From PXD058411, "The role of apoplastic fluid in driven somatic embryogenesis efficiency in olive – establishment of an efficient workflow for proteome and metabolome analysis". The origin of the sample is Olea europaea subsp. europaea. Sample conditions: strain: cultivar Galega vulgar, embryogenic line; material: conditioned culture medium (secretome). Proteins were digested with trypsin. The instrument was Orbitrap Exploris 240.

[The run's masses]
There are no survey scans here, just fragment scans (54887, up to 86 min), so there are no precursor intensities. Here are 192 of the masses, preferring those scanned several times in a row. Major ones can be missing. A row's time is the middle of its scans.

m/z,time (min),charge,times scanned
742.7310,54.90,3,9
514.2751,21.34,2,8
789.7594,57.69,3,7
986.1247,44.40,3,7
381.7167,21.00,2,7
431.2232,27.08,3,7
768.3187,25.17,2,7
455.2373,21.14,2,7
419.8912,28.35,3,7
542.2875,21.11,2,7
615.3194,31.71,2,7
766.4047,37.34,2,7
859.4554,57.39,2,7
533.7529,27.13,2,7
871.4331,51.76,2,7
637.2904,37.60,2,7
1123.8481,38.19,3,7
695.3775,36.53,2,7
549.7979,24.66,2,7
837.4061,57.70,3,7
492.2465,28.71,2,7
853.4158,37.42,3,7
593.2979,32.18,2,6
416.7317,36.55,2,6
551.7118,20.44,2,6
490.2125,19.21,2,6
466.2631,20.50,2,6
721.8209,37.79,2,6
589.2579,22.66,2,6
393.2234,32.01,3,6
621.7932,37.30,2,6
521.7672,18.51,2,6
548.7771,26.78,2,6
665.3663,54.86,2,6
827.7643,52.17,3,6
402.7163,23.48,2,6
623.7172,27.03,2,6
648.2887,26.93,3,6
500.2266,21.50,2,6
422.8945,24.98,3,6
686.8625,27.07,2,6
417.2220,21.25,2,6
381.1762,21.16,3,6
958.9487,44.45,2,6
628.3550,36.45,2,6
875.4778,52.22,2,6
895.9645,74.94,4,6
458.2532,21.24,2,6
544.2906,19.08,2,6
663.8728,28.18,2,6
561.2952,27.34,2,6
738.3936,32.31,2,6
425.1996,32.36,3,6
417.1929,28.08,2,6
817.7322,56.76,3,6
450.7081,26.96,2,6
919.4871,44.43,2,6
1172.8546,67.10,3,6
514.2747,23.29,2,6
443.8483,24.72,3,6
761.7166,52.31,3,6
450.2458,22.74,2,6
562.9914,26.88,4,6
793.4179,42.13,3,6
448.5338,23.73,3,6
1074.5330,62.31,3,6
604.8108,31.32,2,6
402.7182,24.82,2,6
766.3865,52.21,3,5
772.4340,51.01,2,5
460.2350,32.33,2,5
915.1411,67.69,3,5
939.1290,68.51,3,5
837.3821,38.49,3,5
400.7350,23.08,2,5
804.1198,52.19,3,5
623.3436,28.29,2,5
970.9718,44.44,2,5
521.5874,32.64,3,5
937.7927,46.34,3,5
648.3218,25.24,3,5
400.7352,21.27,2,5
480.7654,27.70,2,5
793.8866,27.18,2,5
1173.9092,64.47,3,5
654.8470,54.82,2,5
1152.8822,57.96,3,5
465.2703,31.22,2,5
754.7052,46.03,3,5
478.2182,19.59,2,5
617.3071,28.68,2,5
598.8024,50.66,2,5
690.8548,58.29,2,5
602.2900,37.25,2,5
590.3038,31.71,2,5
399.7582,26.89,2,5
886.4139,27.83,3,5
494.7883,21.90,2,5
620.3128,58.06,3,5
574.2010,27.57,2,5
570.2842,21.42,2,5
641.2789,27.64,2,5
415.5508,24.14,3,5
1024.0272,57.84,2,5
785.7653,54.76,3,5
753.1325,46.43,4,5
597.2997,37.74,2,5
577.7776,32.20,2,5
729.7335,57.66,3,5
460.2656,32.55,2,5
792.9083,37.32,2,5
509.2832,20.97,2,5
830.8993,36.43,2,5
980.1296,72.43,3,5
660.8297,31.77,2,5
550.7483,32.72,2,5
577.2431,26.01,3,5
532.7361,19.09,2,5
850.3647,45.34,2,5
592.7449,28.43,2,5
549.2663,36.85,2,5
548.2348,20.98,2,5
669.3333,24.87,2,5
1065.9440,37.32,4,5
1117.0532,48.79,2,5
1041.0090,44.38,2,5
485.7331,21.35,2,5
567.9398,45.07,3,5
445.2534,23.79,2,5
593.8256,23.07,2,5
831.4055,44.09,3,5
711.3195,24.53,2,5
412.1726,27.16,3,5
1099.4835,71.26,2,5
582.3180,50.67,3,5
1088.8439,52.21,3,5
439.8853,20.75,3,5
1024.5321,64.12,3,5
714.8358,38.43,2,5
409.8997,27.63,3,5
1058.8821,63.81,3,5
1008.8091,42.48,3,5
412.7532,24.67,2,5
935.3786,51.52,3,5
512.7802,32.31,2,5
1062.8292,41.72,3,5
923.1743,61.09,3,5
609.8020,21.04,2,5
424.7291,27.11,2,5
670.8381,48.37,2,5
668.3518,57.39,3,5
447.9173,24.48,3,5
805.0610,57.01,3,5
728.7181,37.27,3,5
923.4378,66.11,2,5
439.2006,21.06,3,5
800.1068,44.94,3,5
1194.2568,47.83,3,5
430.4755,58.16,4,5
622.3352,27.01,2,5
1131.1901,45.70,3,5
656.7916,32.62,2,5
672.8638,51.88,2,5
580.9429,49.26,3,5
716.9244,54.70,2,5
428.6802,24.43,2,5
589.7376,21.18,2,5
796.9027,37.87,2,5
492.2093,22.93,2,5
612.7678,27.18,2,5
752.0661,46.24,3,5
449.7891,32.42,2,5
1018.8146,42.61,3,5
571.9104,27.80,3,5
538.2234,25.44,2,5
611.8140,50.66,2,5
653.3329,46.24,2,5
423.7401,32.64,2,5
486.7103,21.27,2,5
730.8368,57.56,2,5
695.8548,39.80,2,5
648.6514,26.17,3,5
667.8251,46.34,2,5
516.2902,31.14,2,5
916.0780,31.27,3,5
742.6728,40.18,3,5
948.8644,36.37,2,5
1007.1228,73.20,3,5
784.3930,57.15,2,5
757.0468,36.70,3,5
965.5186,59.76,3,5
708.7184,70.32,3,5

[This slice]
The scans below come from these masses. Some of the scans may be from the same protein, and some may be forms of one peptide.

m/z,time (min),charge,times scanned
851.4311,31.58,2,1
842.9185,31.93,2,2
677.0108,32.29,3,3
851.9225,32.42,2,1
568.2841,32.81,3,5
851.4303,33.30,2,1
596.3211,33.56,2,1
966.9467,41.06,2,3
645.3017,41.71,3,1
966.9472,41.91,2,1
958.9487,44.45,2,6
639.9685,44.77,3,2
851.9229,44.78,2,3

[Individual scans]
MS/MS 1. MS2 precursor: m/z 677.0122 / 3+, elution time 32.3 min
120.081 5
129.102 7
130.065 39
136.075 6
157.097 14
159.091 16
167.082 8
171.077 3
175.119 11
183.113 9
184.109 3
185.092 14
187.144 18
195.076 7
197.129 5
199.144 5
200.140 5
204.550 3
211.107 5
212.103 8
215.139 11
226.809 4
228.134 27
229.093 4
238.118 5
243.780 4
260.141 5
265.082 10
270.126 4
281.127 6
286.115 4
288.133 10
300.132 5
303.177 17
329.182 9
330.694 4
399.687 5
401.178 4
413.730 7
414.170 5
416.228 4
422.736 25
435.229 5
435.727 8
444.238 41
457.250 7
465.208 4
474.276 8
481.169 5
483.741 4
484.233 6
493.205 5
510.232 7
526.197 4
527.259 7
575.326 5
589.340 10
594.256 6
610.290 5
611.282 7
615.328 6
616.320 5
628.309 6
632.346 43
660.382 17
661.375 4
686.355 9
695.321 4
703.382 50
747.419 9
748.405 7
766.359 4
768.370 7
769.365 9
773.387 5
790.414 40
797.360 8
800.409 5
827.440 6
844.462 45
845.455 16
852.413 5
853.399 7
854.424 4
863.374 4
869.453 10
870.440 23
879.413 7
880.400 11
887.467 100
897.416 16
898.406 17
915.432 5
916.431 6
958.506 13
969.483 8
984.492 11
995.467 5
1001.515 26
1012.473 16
Proposed peptide: LNNGQTWTINPSAGTK[Carbamyl]GAR (good)
Fragment ions:
mz,ion
887.467,y(9)
703.382,y(7)
632.346,y(6)
444.238,y(9) 2+
790.414,y(8)
228.134,b(2)
1001.515,y(10)
870.440,y(9)-NH3
187.144,internal TI-CO
303.177,y(3)
898.406,b(8)-NH3
159.091,immonium W
897.416,b(8)-H2O
157.097,internal PS-CO
185.092,internal PS
984.492,y(10)-NH3
215.139,internal TI
175.119,y(1)
869.453,y(9)-H2O
288.133,internal TW
686.355,y(7)-NH3
329.182,internal TIN
797.360,b(7)-NH3
474.276,y(4)
212.103,internal NP
167.082,internal PS-H2O
435.727,y(9)-NH3 2+
611.282,b(6)-NH3
510.232,b(5)-NH3
527.259,b(5)
457.250,y(4)-NH3
916.431,b(8) 13C
615.328,y(6)-NH3
628.309,b(6)
915.432,b(8)
300.132,internal NGQ
211.107,b(2)-NH3
260.141,internal TW-CO
200.140,a(2)
575.326,y(5)
773.387,y(8)-NH3
435.229,y(9)-H2O 2+
610.290,b(6)-H2O
197.129,internal TI-H2O
414.170,internal NNGQ
229.093,internal NN
286.115,internal NNG
401.178,internal NGQT
270.126,internal TW-H2O
184.109,internal NP-CO

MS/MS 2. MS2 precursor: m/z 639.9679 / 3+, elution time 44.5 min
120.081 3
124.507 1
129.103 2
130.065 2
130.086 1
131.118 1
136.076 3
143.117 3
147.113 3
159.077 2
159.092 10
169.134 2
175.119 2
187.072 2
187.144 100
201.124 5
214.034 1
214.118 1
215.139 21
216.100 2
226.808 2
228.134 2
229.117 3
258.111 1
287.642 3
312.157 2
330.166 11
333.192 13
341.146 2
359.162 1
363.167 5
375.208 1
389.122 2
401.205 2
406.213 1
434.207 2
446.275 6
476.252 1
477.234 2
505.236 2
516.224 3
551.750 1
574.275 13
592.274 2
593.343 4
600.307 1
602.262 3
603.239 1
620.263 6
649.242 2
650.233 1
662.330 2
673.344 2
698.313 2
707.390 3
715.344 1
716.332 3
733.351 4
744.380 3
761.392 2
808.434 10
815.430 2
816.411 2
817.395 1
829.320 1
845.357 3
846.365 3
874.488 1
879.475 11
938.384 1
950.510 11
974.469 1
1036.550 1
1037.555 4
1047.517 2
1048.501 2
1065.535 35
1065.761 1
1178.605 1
Proposed peptide: NNC[Carbamidomethyl]PYPVWAAAVPGGGMR isolated at M+1 (good)
Fragment ions:
mz,ion
574.275,y(6)
159.092,immonium W
136.076,immonium Y
287.642,y(6) 2+
744.380,y(8)
846.365,b(7) 13C
845.357,b(7)
175.119,y(1)
673.344,y(7)
389.122,b(3)
649.242,b(5)

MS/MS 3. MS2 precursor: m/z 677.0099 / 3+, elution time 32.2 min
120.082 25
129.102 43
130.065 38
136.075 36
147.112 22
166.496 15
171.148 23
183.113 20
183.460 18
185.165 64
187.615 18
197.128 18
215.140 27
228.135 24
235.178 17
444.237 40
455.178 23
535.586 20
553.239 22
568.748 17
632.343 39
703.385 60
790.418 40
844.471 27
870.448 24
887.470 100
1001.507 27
Proposed peptide: LNNGQTWTINPSAGTK[Carbamyl]GAR (tentative)
Fragment ions:
mz,ion
887.470,y(9)
703.385,y(7)
790.418,y(8)
444.237,y(9) 2+
632.343,y(6)
1001.507,y(10)
215.140,internal TI
228.135,b(2)
870.448,y(9)-NH3
197.128,internal TI-H2O

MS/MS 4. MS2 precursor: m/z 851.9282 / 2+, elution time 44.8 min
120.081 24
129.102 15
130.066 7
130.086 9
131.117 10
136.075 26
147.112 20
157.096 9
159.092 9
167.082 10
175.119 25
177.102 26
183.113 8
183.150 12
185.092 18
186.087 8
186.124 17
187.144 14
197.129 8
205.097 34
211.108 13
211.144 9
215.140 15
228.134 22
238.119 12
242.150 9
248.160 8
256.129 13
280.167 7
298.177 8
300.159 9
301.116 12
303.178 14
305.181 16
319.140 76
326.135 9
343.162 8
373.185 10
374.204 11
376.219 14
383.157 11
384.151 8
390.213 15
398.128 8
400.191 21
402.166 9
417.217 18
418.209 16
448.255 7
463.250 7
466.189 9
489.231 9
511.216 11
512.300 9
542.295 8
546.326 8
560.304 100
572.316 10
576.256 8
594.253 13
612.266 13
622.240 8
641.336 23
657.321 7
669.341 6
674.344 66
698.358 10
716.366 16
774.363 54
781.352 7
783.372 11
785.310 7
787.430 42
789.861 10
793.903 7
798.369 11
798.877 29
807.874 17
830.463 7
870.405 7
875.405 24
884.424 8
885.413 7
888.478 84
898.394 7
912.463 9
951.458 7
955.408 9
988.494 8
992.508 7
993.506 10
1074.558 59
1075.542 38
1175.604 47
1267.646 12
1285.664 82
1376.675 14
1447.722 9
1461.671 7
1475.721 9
Proposed peptide: LNN[Deamidated]GQTWTINPSAGTK (firm)
Fragment ions:
mz,ion
560.304,y(6)
888.478,y(9)
1285.664,y(12)-H2O
674.344,y(7)
1074.558,y(10)
1175.604,y(11)
787.430,y(8)
228.134,b(2)
147.112,y(1)
185.092,internal PS
305.181,y(3)
129.102,y(1)-H2O
215.140,internal TI
376.219,y(4)
187.144,internal TI-CO
211.108,b(2)-NH3
256.129,internal PSA
612.266,b(6)-NH3
301.116,internal N[Deamidated]GQ
238.119,internal PSA-H2O
383.157,b(4)-NH3
511.216,b(5)-NH3
167.082,internal PS-H2O
326.135,b(3)-NH3
1475.721,y(14)
159.092,immonium W
157.096,internal PS-CO
130.086,y(1)-NH3
197.129,internal TI-H2O
248.160,y(2)
186.087,internal GQ
343.162,b(3)
542.295,y(6)-H2O
657.321,y(7)-NH3
463.250,y(5)

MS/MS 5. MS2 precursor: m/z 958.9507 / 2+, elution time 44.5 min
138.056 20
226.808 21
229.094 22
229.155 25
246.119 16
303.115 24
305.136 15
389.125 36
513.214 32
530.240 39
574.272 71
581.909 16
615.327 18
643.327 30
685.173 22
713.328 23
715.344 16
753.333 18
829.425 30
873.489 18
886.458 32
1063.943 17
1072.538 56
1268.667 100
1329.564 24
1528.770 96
Proposed peptide: NNC[Carbamidomethyl]PYPVWAAAVPGGGMR (good)
Fragment ions:
mz,ion
1268.667,y(13)
1528.770,y(15)
574.272,y(6)
1072.538,y(11)
389.125,b(3)
886.458,y(10)
643.327,internal PYPVW
303.115,internal GGGM
229.094,b(2)

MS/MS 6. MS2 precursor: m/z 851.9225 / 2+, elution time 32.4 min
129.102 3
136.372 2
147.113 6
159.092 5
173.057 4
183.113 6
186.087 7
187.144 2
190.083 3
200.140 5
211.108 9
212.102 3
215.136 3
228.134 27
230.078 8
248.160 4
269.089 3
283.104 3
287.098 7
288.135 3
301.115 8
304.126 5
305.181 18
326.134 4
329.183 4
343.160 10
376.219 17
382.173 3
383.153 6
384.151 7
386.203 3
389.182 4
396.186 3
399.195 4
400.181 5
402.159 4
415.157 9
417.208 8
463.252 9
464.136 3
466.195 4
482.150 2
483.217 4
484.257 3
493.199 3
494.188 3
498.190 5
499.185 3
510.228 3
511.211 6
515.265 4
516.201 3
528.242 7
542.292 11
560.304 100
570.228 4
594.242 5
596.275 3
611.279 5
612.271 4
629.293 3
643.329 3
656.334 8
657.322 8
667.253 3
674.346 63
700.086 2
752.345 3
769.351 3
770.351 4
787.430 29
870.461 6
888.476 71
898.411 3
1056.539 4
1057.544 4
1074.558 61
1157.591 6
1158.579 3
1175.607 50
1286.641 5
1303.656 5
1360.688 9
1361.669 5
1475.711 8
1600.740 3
The same precursor as scan 4, but 12 min earlier. The peaks in common include scan 4's y(5), y(6), y(7), y(8), y(9), y(10), y(11) and y(14).
Proposed peptide: LNN[Deamidated]GQTWTINPSAGTK (firm)
Fragment ions:
mz,ion
560.304,y(6)
888.476,y(9)
674.346,y(7)
1074.558,y(10)
1175.607,y(11)
787.430,y(8)
228.134,b(2)
305.181,y(3)
376.219,y(4)
542.292,y(6)-H2O
343.160,b(3)
463.252,y(5)
211.108,b(2)-NH3
415.157,internal NN[Deamidated]GQ
1360.688,y(13)
657.322,y(7)-NH3
230.078,internal NN[Deamidated]
656.334,y(7)-H2O
1475.711,y(14)
301.115,internal N[Deamidated]GQ
528.242,b(5)
287.098,internal NN[Deamidated]G
186.087,internal GQ
147.113,y(1)
511.211,b(5)-NH3
870.461,y(9)-H2O
383.153,b(4)-NH3
1157.591,y(11)-H2O
400.181,b(4)
1286.641,y(12)-NH3
200.140,a(2)
611.279,b(6)-H2O
1303.656,y(12)
159.092,immonium W
248.160,y(2)
1057.544,y(10)-H2O 13C
1056.539,y(10)-H2O
173.057,internal N[Deamidated]G
389.182,internal TWT
329.183,internal TIN
326.134,b(3)-NH3
402.159,internal N[Deamidated]GQT
898.411,b(8)-H2O
288.135,internal TW
629.293,b(6)
382.173,b(4)-H2O
643.329,y(12)-H2O 2+
1158.579,y(11)-NH3
129.102,y(1)-H2O
212.102,internal NP
510.228,b(5)-H2O

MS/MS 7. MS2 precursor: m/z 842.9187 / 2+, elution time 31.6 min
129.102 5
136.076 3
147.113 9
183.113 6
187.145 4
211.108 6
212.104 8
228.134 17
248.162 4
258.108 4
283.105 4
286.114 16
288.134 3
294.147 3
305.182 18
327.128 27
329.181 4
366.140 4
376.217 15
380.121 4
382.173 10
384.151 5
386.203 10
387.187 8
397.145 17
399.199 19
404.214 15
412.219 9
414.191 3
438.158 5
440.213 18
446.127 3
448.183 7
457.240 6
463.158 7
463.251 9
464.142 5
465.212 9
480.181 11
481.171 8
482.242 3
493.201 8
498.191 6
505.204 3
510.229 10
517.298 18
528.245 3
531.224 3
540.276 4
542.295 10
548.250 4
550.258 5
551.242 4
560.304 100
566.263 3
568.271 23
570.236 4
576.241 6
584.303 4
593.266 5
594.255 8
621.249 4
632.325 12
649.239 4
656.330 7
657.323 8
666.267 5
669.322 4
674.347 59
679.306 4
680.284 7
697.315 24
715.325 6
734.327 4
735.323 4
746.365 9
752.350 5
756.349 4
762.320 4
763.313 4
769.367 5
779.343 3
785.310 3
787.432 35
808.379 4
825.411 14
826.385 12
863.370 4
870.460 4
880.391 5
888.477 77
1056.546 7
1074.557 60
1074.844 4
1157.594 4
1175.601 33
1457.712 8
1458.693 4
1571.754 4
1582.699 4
Compared with scan 6, this peptide measures about 18.01 Da lighter. Shared peaks include scan 6's y(4), y(5), y(6), y(7), y(8), y(9), y(10) and y(11). Shifted by that mass: scan 6's b(5) to 510.229, y(14) to 1457.712.
Proposed peptide: LNNGQ[Ammonia-loss]TWTINPSAGTK (fair)
Fragment ions:
mz,ion
560.304,y(6)
888.477,y(9)
1074.557,y(10)
674.347,y(7)
787.432,y(8)
1175.601,y(11)
399.199,b(4)
305.182,y(3)
228.134,b(2)
397.145,internal NNGQ[Ammonia-loss]
286.114,internal NNG
376.217,y(4)
542.295,y(6)-H2O
510.229,b(5)
382.173,b(4)-NH3
412.219,internal INPS
147.113,y(1)
463.251,y(5)
212.104,internal NP
1457.712,y(14)
657.323,y(7)-NH3
594.255,b(6)-NH3
493.201,b(5)-NH3
1056.546,y(10)-H2O
656.330,y(7)-H2O
211.108,b(2)-NH3
384.151,internal NGQ[Ammonia-loss]T
880.391,b(8)-H2O
593.266,b(6)-H2O
129.102,y(1)-H2O
283.105,internal NGQ[Ammonia-loss]
248.162,y(2)
1571.754,y(15)
1157.594,y(11)-H2O
329.181,internal TIN
870.460,y(9)-H2O
288.134,internal TW
779.343,b(7)-H2O

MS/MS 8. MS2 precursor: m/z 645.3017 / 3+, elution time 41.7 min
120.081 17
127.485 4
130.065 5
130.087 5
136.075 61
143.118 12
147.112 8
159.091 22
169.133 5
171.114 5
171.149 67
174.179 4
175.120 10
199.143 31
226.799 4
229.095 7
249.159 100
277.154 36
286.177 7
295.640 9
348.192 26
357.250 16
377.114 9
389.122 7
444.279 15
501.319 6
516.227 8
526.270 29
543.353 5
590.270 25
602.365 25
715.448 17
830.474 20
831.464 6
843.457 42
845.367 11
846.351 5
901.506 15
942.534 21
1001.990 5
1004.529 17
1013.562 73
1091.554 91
Proposed peptide: NNC[Carbamidomethyl]PYPVWAAAVPGGGM[Oxidation]R isolated at M+1 (speculative) or NNC[Carbamidomethyl]PYPVWAAAVP[Oxidation]GGGMR isolated at M+1 (speculative)
Localization is not certain.
Fragment ions, assuming the first:
mz,ion
136.075,immonium Y
526.270,y(6)-CH4SO
590.270,y(6)
159.091,immonium W
845.367,b(7)
175.120,y(1)
295.640,y(6) 2+
389.122,b(3)
229.095,b(2)

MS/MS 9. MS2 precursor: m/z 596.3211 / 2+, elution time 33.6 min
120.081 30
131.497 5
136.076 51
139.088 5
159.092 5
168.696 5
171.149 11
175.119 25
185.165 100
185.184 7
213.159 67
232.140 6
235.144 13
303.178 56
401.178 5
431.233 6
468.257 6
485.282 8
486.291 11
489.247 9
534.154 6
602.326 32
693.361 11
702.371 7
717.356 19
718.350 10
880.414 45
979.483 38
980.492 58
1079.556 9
Proposed peptide: IVVYDLADQR (firm)
Fragment ions:
mz,ion
185.165,a(2)
213.159,b(2)
303.178,y(2)
136.076,immonium Y
880.414,y(7)
979.483,y(8)
602.326,y(5)
175.119,y(1)
717.356,y(6)
401.178,y(3)-NH3

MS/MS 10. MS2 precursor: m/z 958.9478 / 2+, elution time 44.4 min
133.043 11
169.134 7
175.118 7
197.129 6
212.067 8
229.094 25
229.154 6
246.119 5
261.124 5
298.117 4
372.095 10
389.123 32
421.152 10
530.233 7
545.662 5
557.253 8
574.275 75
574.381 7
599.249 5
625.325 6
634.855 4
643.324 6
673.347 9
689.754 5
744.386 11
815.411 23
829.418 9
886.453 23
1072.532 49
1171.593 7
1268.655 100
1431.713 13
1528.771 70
Same precursor as scan 5 and at about the same time. Recurring here: that scan's b(2), b(3), y(6), y(10), y(11), y(13) and y(15).
Proposed peptide: NNC[Carbamidomethyl]PYPVWAAAVPGGGMR (firm)
Fragment ions:
mz,ion
1268.655,y(13)
574.275,y(6)
1528.771,y(15)
1072.532,y(11)
389.123,b(3)
229.094,b(2)
815.411,y(9)
886.453,y(10)
1431.713,y(14)
744.386,y(8)
133.043,immonium C(cam)
421.152,internal C[Carbamidomethyl]PY
372.095,b(3)-NH3
673.347,y(7)
212.067,b(2)-NH3
557.253,y(6)-NH3
175.118,y(1)
169.134,internal PV-CO
1171.593,y(12)
643.324,internal PYPVW
197.129,internal PV
261.124,internal PY

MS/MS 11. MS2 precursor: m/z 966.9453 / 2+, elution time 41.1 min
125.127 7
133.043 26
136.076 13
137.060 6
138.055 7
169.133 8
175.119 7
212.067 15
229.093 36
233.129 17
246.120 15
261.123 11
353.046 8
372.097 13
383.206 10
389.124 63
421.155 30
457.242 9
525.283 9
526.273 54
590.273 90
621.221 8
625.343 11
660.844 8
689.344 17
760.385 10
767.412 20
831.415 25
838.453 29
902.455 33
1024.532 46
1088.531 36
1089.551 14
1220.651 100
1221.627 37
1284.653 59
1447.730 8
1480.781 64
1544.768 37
Against scan 5, this peptide measures about 15.99 Da heavier. Recurring here: scan 5's b(2) and b(3). Moved by the same mass: that scan's y(6) to 590.273, y(10) to 902.455, y(11) to 1088.531, y(13) to 1284.653, y(15) to 1544.768.
Proposed peptide: NNC[Carbamidomethyl]PYPVWAAAVPGGGM[Oxidation]R (good) or NNC[Carbamidomethyl]PYPVWAAAVP[Oxidation]GGGMR (speculative)
Localization is not certain.
Fragment ions, assuming the first:
mz,ion
1220.651,y(13)-CH4SO
590.273,y(6)
1480.781,y(15)-CH4SO
389.124,b(3)
1284.653,y(13)
526.273,y(6)-CH4SO
1024.532,y(11)-CH4SO
1544.768,y(15)
1088.531,y(11)
229.093,b(2)
902.455,y(10)
421.155,internal C[Carbamidomethyl]PY
838.453,y(10)-CH4SO
133.043,immonium C(cam)
831.415,y(9)
767.412,y(9)-CH4SO
689.344,y(7)
233.129,internal PY-CO
212.067,b(2)-NH3
372.097,b(3)-NH3
136.076,immonium Y
261.123,internal PY
625.343,y(7)-CH4SO
760.385,y(8)
383.206,internal PVW
457.242,internal PYPV
525.283,internal PVWAA
1447.730,y(14)
175.119,y(1)

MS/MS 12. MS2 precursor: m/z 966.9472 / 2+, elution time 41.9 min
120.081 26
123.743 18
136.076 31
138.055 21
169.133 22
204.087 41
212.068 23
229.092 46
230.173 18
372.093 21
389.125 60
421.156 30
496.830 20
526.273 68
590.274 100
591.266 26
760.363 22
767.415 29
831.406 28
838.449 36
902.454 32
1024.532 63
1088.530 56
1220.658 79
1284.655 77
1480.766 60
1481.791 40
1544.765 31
Same precursor as scan 11. The peaks in common include scan 11's b(2), b(3), y(6), y(9), y(10), y(11), y(13) and y(15).
Proposed peptide: NNC[Carbamidomethyl]PYPVWAAAVPGGGM[Oxidation]R (good)
Fragment ions:
mz,ion
590.274,y(6)
1220.658,y(13)-CH4SO
1284.655,y(13)
526.273,y(6)-CH4SO
1024.532,y(11)-CH4SO
389.125,b(3)
1480.766,y(15)-CH4SO
1088.530,y(11)
229.092,b(2)
838.449,y(10)-CH4SO
902.454,y(10)
136.076,immonium Y
1544.765,y(15)
421.156,internal C[Carbamidomethyl]PY
767.415,y(9)-CH4SO
831.406,y(9)
212.068,b(2)-NH3
760.363,y(8)
372.093,b(3)-NH3

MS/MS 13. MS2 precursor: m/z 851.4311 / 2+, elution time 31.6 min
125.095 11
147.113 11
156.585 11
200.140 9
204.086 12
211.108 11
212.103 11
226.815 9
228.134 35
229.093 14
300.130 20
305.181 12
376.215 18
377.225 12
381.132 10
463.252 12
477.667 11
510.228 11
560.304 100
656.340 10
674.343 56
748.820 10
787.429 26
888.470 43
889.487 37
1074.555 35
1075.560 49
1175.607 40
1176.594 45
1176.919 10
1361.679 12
Against scan 6, the neutral mass is about 0.98 Da lighter. Shared peaks include scan 6's y(4), y(5), y(6), y(7), y(8), y(9), y(10) and y(11).
Proposed peptide: LNNGQTWTINPSAGTK (firm)
Fragment ions:
mz,ion
560.304,y(6)
674.343,y(7)
888.470,y(9)
1175.607,y(11)
228.134,b(2)
1074.555,y(10)
787.429,y(8)
300.130,internal NGQ
376.215,y(4)
229.093,internal NN
463.252,y(5)
305.181,y(3)
211.108,b(2)-NH3
510.228,b(5)-NH3
147.113,y(1)
212.103,internal NP
656.340,y(7)-H2O
200.140,a(2)

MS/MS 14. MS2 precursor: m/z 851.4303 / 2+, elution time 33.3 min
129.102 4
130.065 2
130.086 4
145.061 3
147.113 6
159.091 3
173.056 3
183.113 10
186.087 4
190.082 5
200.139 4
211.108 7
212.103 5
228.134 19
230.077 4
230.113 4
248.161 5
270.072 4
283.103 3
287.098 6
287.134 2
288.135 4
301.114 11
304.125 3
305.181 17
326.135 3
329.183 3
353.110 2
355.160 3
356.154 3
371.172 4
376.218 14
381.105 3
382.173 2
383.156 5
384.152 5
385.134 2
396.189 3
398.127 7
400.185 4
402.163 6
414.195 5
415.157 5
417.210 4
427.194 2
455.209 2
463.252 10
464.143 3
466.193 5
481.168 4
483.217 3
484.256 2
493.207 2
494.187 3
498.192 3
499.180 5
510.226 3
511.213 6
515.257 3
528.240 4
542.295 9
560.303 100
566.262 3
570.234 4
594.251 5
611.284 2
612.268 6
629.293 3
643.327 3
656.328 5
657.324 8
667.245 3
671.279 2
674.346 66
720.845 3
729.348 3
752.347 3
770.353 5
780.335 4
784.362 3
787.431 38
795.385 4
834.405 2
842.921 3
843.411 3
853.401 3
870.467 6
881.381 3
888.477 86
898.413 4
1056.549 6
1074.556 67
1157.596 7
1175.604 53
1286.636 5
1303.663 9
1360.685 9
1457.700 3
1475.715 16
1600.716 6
Same precursor as scan 13, but 2 min later. Shared peaks include that scan's y(4), y(5), y(6), y(7), y(8), y(9), y(10) and y(11).
Proposed peptide: LNNGQTWTINPSAGTK (firm)
Fragment ions:
mz,ion
560.303,y(6)
888.477,y(9)
1074.556,y(10)
674.346,y(7)
1175.604,y(11)
787.431,y(8)
228.134,b(2)
305.181,y(3)
376.218,y(4)
463.252,y(5)
1360.685,y(13)
1303.663,y(12)
542.295,y(6)-H2O
657.324,y(7)-NH3
211.108,b(2)-NH3
1157.596,y(11)-H2O
147.113,y(1)
870.467,y(9)-H2O
1056.549,y(10)-H2O
1286.636,y(12)-NH3
414.195,internal PSAGT
248.161,y(2)
212.103,internal NP
129.102,y(1)-H2O
288.135,internal TW
130.086,y(1)-NH3
200.139,a(2)
186.087,internal GQ
898.413,b(8)-NH3
230.113,internal QT
159.091,immonium W
1457.700,y(14)-NH3
329.183,internal TIN
515.257,internal WTIN
510.226,b(5)-NH3
842.921,p-NH3 2+
643.327,y(12)-H2O 2+
729.348,y(14)-NH3 2+
287.134,internal GQT
382.173,b(4)-NH3

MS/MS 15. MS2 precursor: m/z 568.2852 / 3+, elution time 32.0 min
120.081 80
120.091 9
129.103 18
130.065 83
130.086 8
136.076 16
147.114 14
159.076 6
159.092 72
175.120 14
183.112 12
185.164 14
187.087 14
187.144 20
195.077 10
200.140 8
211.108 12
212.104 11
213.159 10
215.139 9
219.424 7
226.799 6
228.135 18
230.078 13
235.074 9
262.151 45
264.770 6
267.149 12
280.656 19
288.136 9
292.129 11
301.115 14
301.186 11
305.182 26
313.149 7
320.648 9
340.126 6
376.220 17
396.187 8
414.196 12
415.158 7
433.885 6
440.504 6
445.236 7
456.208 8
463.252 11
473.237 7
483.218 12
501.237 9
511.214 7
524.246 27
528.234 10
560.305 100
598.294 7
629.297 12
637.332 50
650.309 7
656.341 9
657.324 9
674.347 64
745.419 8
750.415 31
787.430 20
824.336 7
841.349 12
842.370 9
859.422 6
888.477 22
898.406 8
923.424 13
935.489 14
The same neutral mass as scan 6, at another charge and at about the same time. The peaks in common include scan 6's y(1), y(3), y(4), y(5), y(6), y(7), y(8) and y(9).
Proposed peptide: LNN[Deamidated]GQTWTINPSAGTK (good)
Fragment ions:
mz,ion
560.305,y(6)
159.092,immonium W
674.347,y(7)
305.182,y(3)
888.477,y(9)
787.430,y(8)
280.656,y(6) 2+
129.103,y(1)-H2O
228.135,b(2)
376.220,y(4)
301.115,internal N[Deamidated]GQ
147.114,y(1)
211.108,b(2)-NH3
629.297,b(6)
414.196,internal PSAGT
463.252,y(5)
657.324,y(7)-NH3
656.341,y(7)-H2O
130.086,y(1)-NH3
200.140,a(2)
898.406,b(8)-H2O
415.158,internal NN[Deamidated]GQ
445.236,y(5)-H2O
511.214,b(5)-NH3
313.149,internal PSAG

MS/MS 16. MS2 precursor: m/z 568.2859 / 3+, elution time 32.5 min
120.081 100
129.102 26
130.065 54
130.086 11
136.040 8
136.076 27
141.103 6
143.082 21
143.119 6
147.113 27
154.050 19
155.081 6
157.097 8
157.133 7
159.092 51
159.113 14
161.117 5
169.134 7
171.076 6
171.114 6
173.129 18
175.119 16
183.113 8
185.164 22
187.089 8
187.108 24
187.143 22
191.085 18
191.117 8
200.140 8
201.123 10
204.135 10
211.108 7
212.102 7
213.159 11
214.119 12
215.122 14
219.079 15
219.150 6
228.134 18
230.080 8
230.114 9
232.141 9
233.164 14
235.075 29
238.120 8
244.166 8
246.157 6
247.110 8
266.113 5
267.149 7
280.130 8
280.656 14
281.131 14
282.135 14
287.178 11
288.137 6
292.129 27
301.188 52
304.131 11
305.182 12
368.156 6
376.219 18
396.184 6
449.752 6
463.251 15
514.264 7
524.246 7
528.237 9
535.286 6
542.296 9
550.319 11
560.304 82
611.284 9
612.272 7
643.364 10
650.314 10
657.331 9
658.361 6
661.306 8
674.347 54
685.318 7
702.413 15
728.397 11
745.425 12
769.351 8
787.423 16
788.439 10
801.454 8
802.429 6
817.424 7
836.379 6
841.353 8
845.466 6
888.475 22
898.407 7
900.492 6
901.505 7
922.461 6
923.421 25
The same precursor as scan 15 and at about the same time. Recurring here: scan 15's y(3), y(4), y(5), y(6), y(6) 2+, y(7), y(8) and y(9).
Proposed peptide: LNN[Deamidated]GQTWTINPSAGTK (good)
Fragment ions:
mz,ion
560.304,y(6)
674.347,y(7)
159.092,immonium W
147.113,y(1)
129.102,y(1)-H2O
888.475,y(9)
228.134,b(2)
376.219,y(4)
787.423,y(8)
463.251,y(5)
280.656,y(6) 2+
305.182,y(3)
130.086,y(1)-NH3
542.296,y(6)-H2O
528.237,b(5)
230.114,internal AGT
611.284,b(6)-H2O
200.140,a(2)
211.108,b(2)-NH3
212.102,internal AGT-H2O
898.407,b(8)-H2O

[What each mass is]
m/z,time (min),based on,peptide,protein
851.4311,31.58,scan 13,LNNGQTWTINPSAGTK,Thaumatin (A0A8S0RX68)
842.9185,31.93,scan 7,LNNGQ[Ammonia-loss]TWTINPSAGTK (uncertain),"Thaumatin (A0A8S0RX68), if the peptide is right"
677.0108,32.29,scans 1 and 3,LNNGQTWTINPSAGTK[Carbamyl]GAR,Thaumatin (A0A8S0RX68)
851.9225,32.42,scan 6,LNN[Deamidated]GQTWTINPSAGTK,Thaumatin (A0A8S0RX68)
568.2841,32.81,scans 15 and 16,LNN[Deamidated]GQTWTINPSAGTK,Thaumatin (A0A8S0RX68)
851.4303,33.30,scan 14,LNNGQTWTINPSAGTK,Thaumatin (A0A8S0RX68)
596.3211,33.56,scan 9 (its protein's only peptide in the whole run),IVVYDLADQR,a variant or close relative of Aspartic ase 2 isoform X2 (A0A8S0PP30) (rests on one peptide)
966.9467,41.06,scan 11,NNC[Carbamidomethyl]PYPVWAAAVPGGGM[Oxidation]R (site uncertain),Thaumatin (A0A8S0RX68)
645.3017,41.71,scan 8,NNC[Carbamidomethyl]PYPVWAAAVPGGGM[Oxidation]R isolated at M+1 (only a guess),"Thaumatin (A0A8S0RX68), if the peptide is right"
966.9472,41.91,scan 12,NNC[Carbamidomethyl]PYPVWAAAVPGGGM[Oxidation]R,Thaumatin (A0A8S0RX68)
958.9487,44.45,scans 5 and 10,NNC[Carbamidomethyl]PYPVWAAAVPGGGMR,Thaumatin (A0A8S0RX68)
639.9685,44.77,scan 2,NNC[Carbamidomethyl]PYPVWAAAVPGGGMR isolated at M+1,Thaumatin (A0A8S0RX68)
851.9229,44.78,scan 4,LNN[Deamidated]GQTWTINPSAGTK,Thaumatin (A0A8S0RX68)

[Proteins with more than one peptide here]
- Scans 1, 2, 4, 5, 6, 10, 11, 12, 13, 14, 15 and 16: 3 peptides of Thaumatin (OLEA9_A095209, A0A8S0RX68). These scans cover residues 33-69 of its 227 residues. Scans 3, 7 and 8 may belong here too.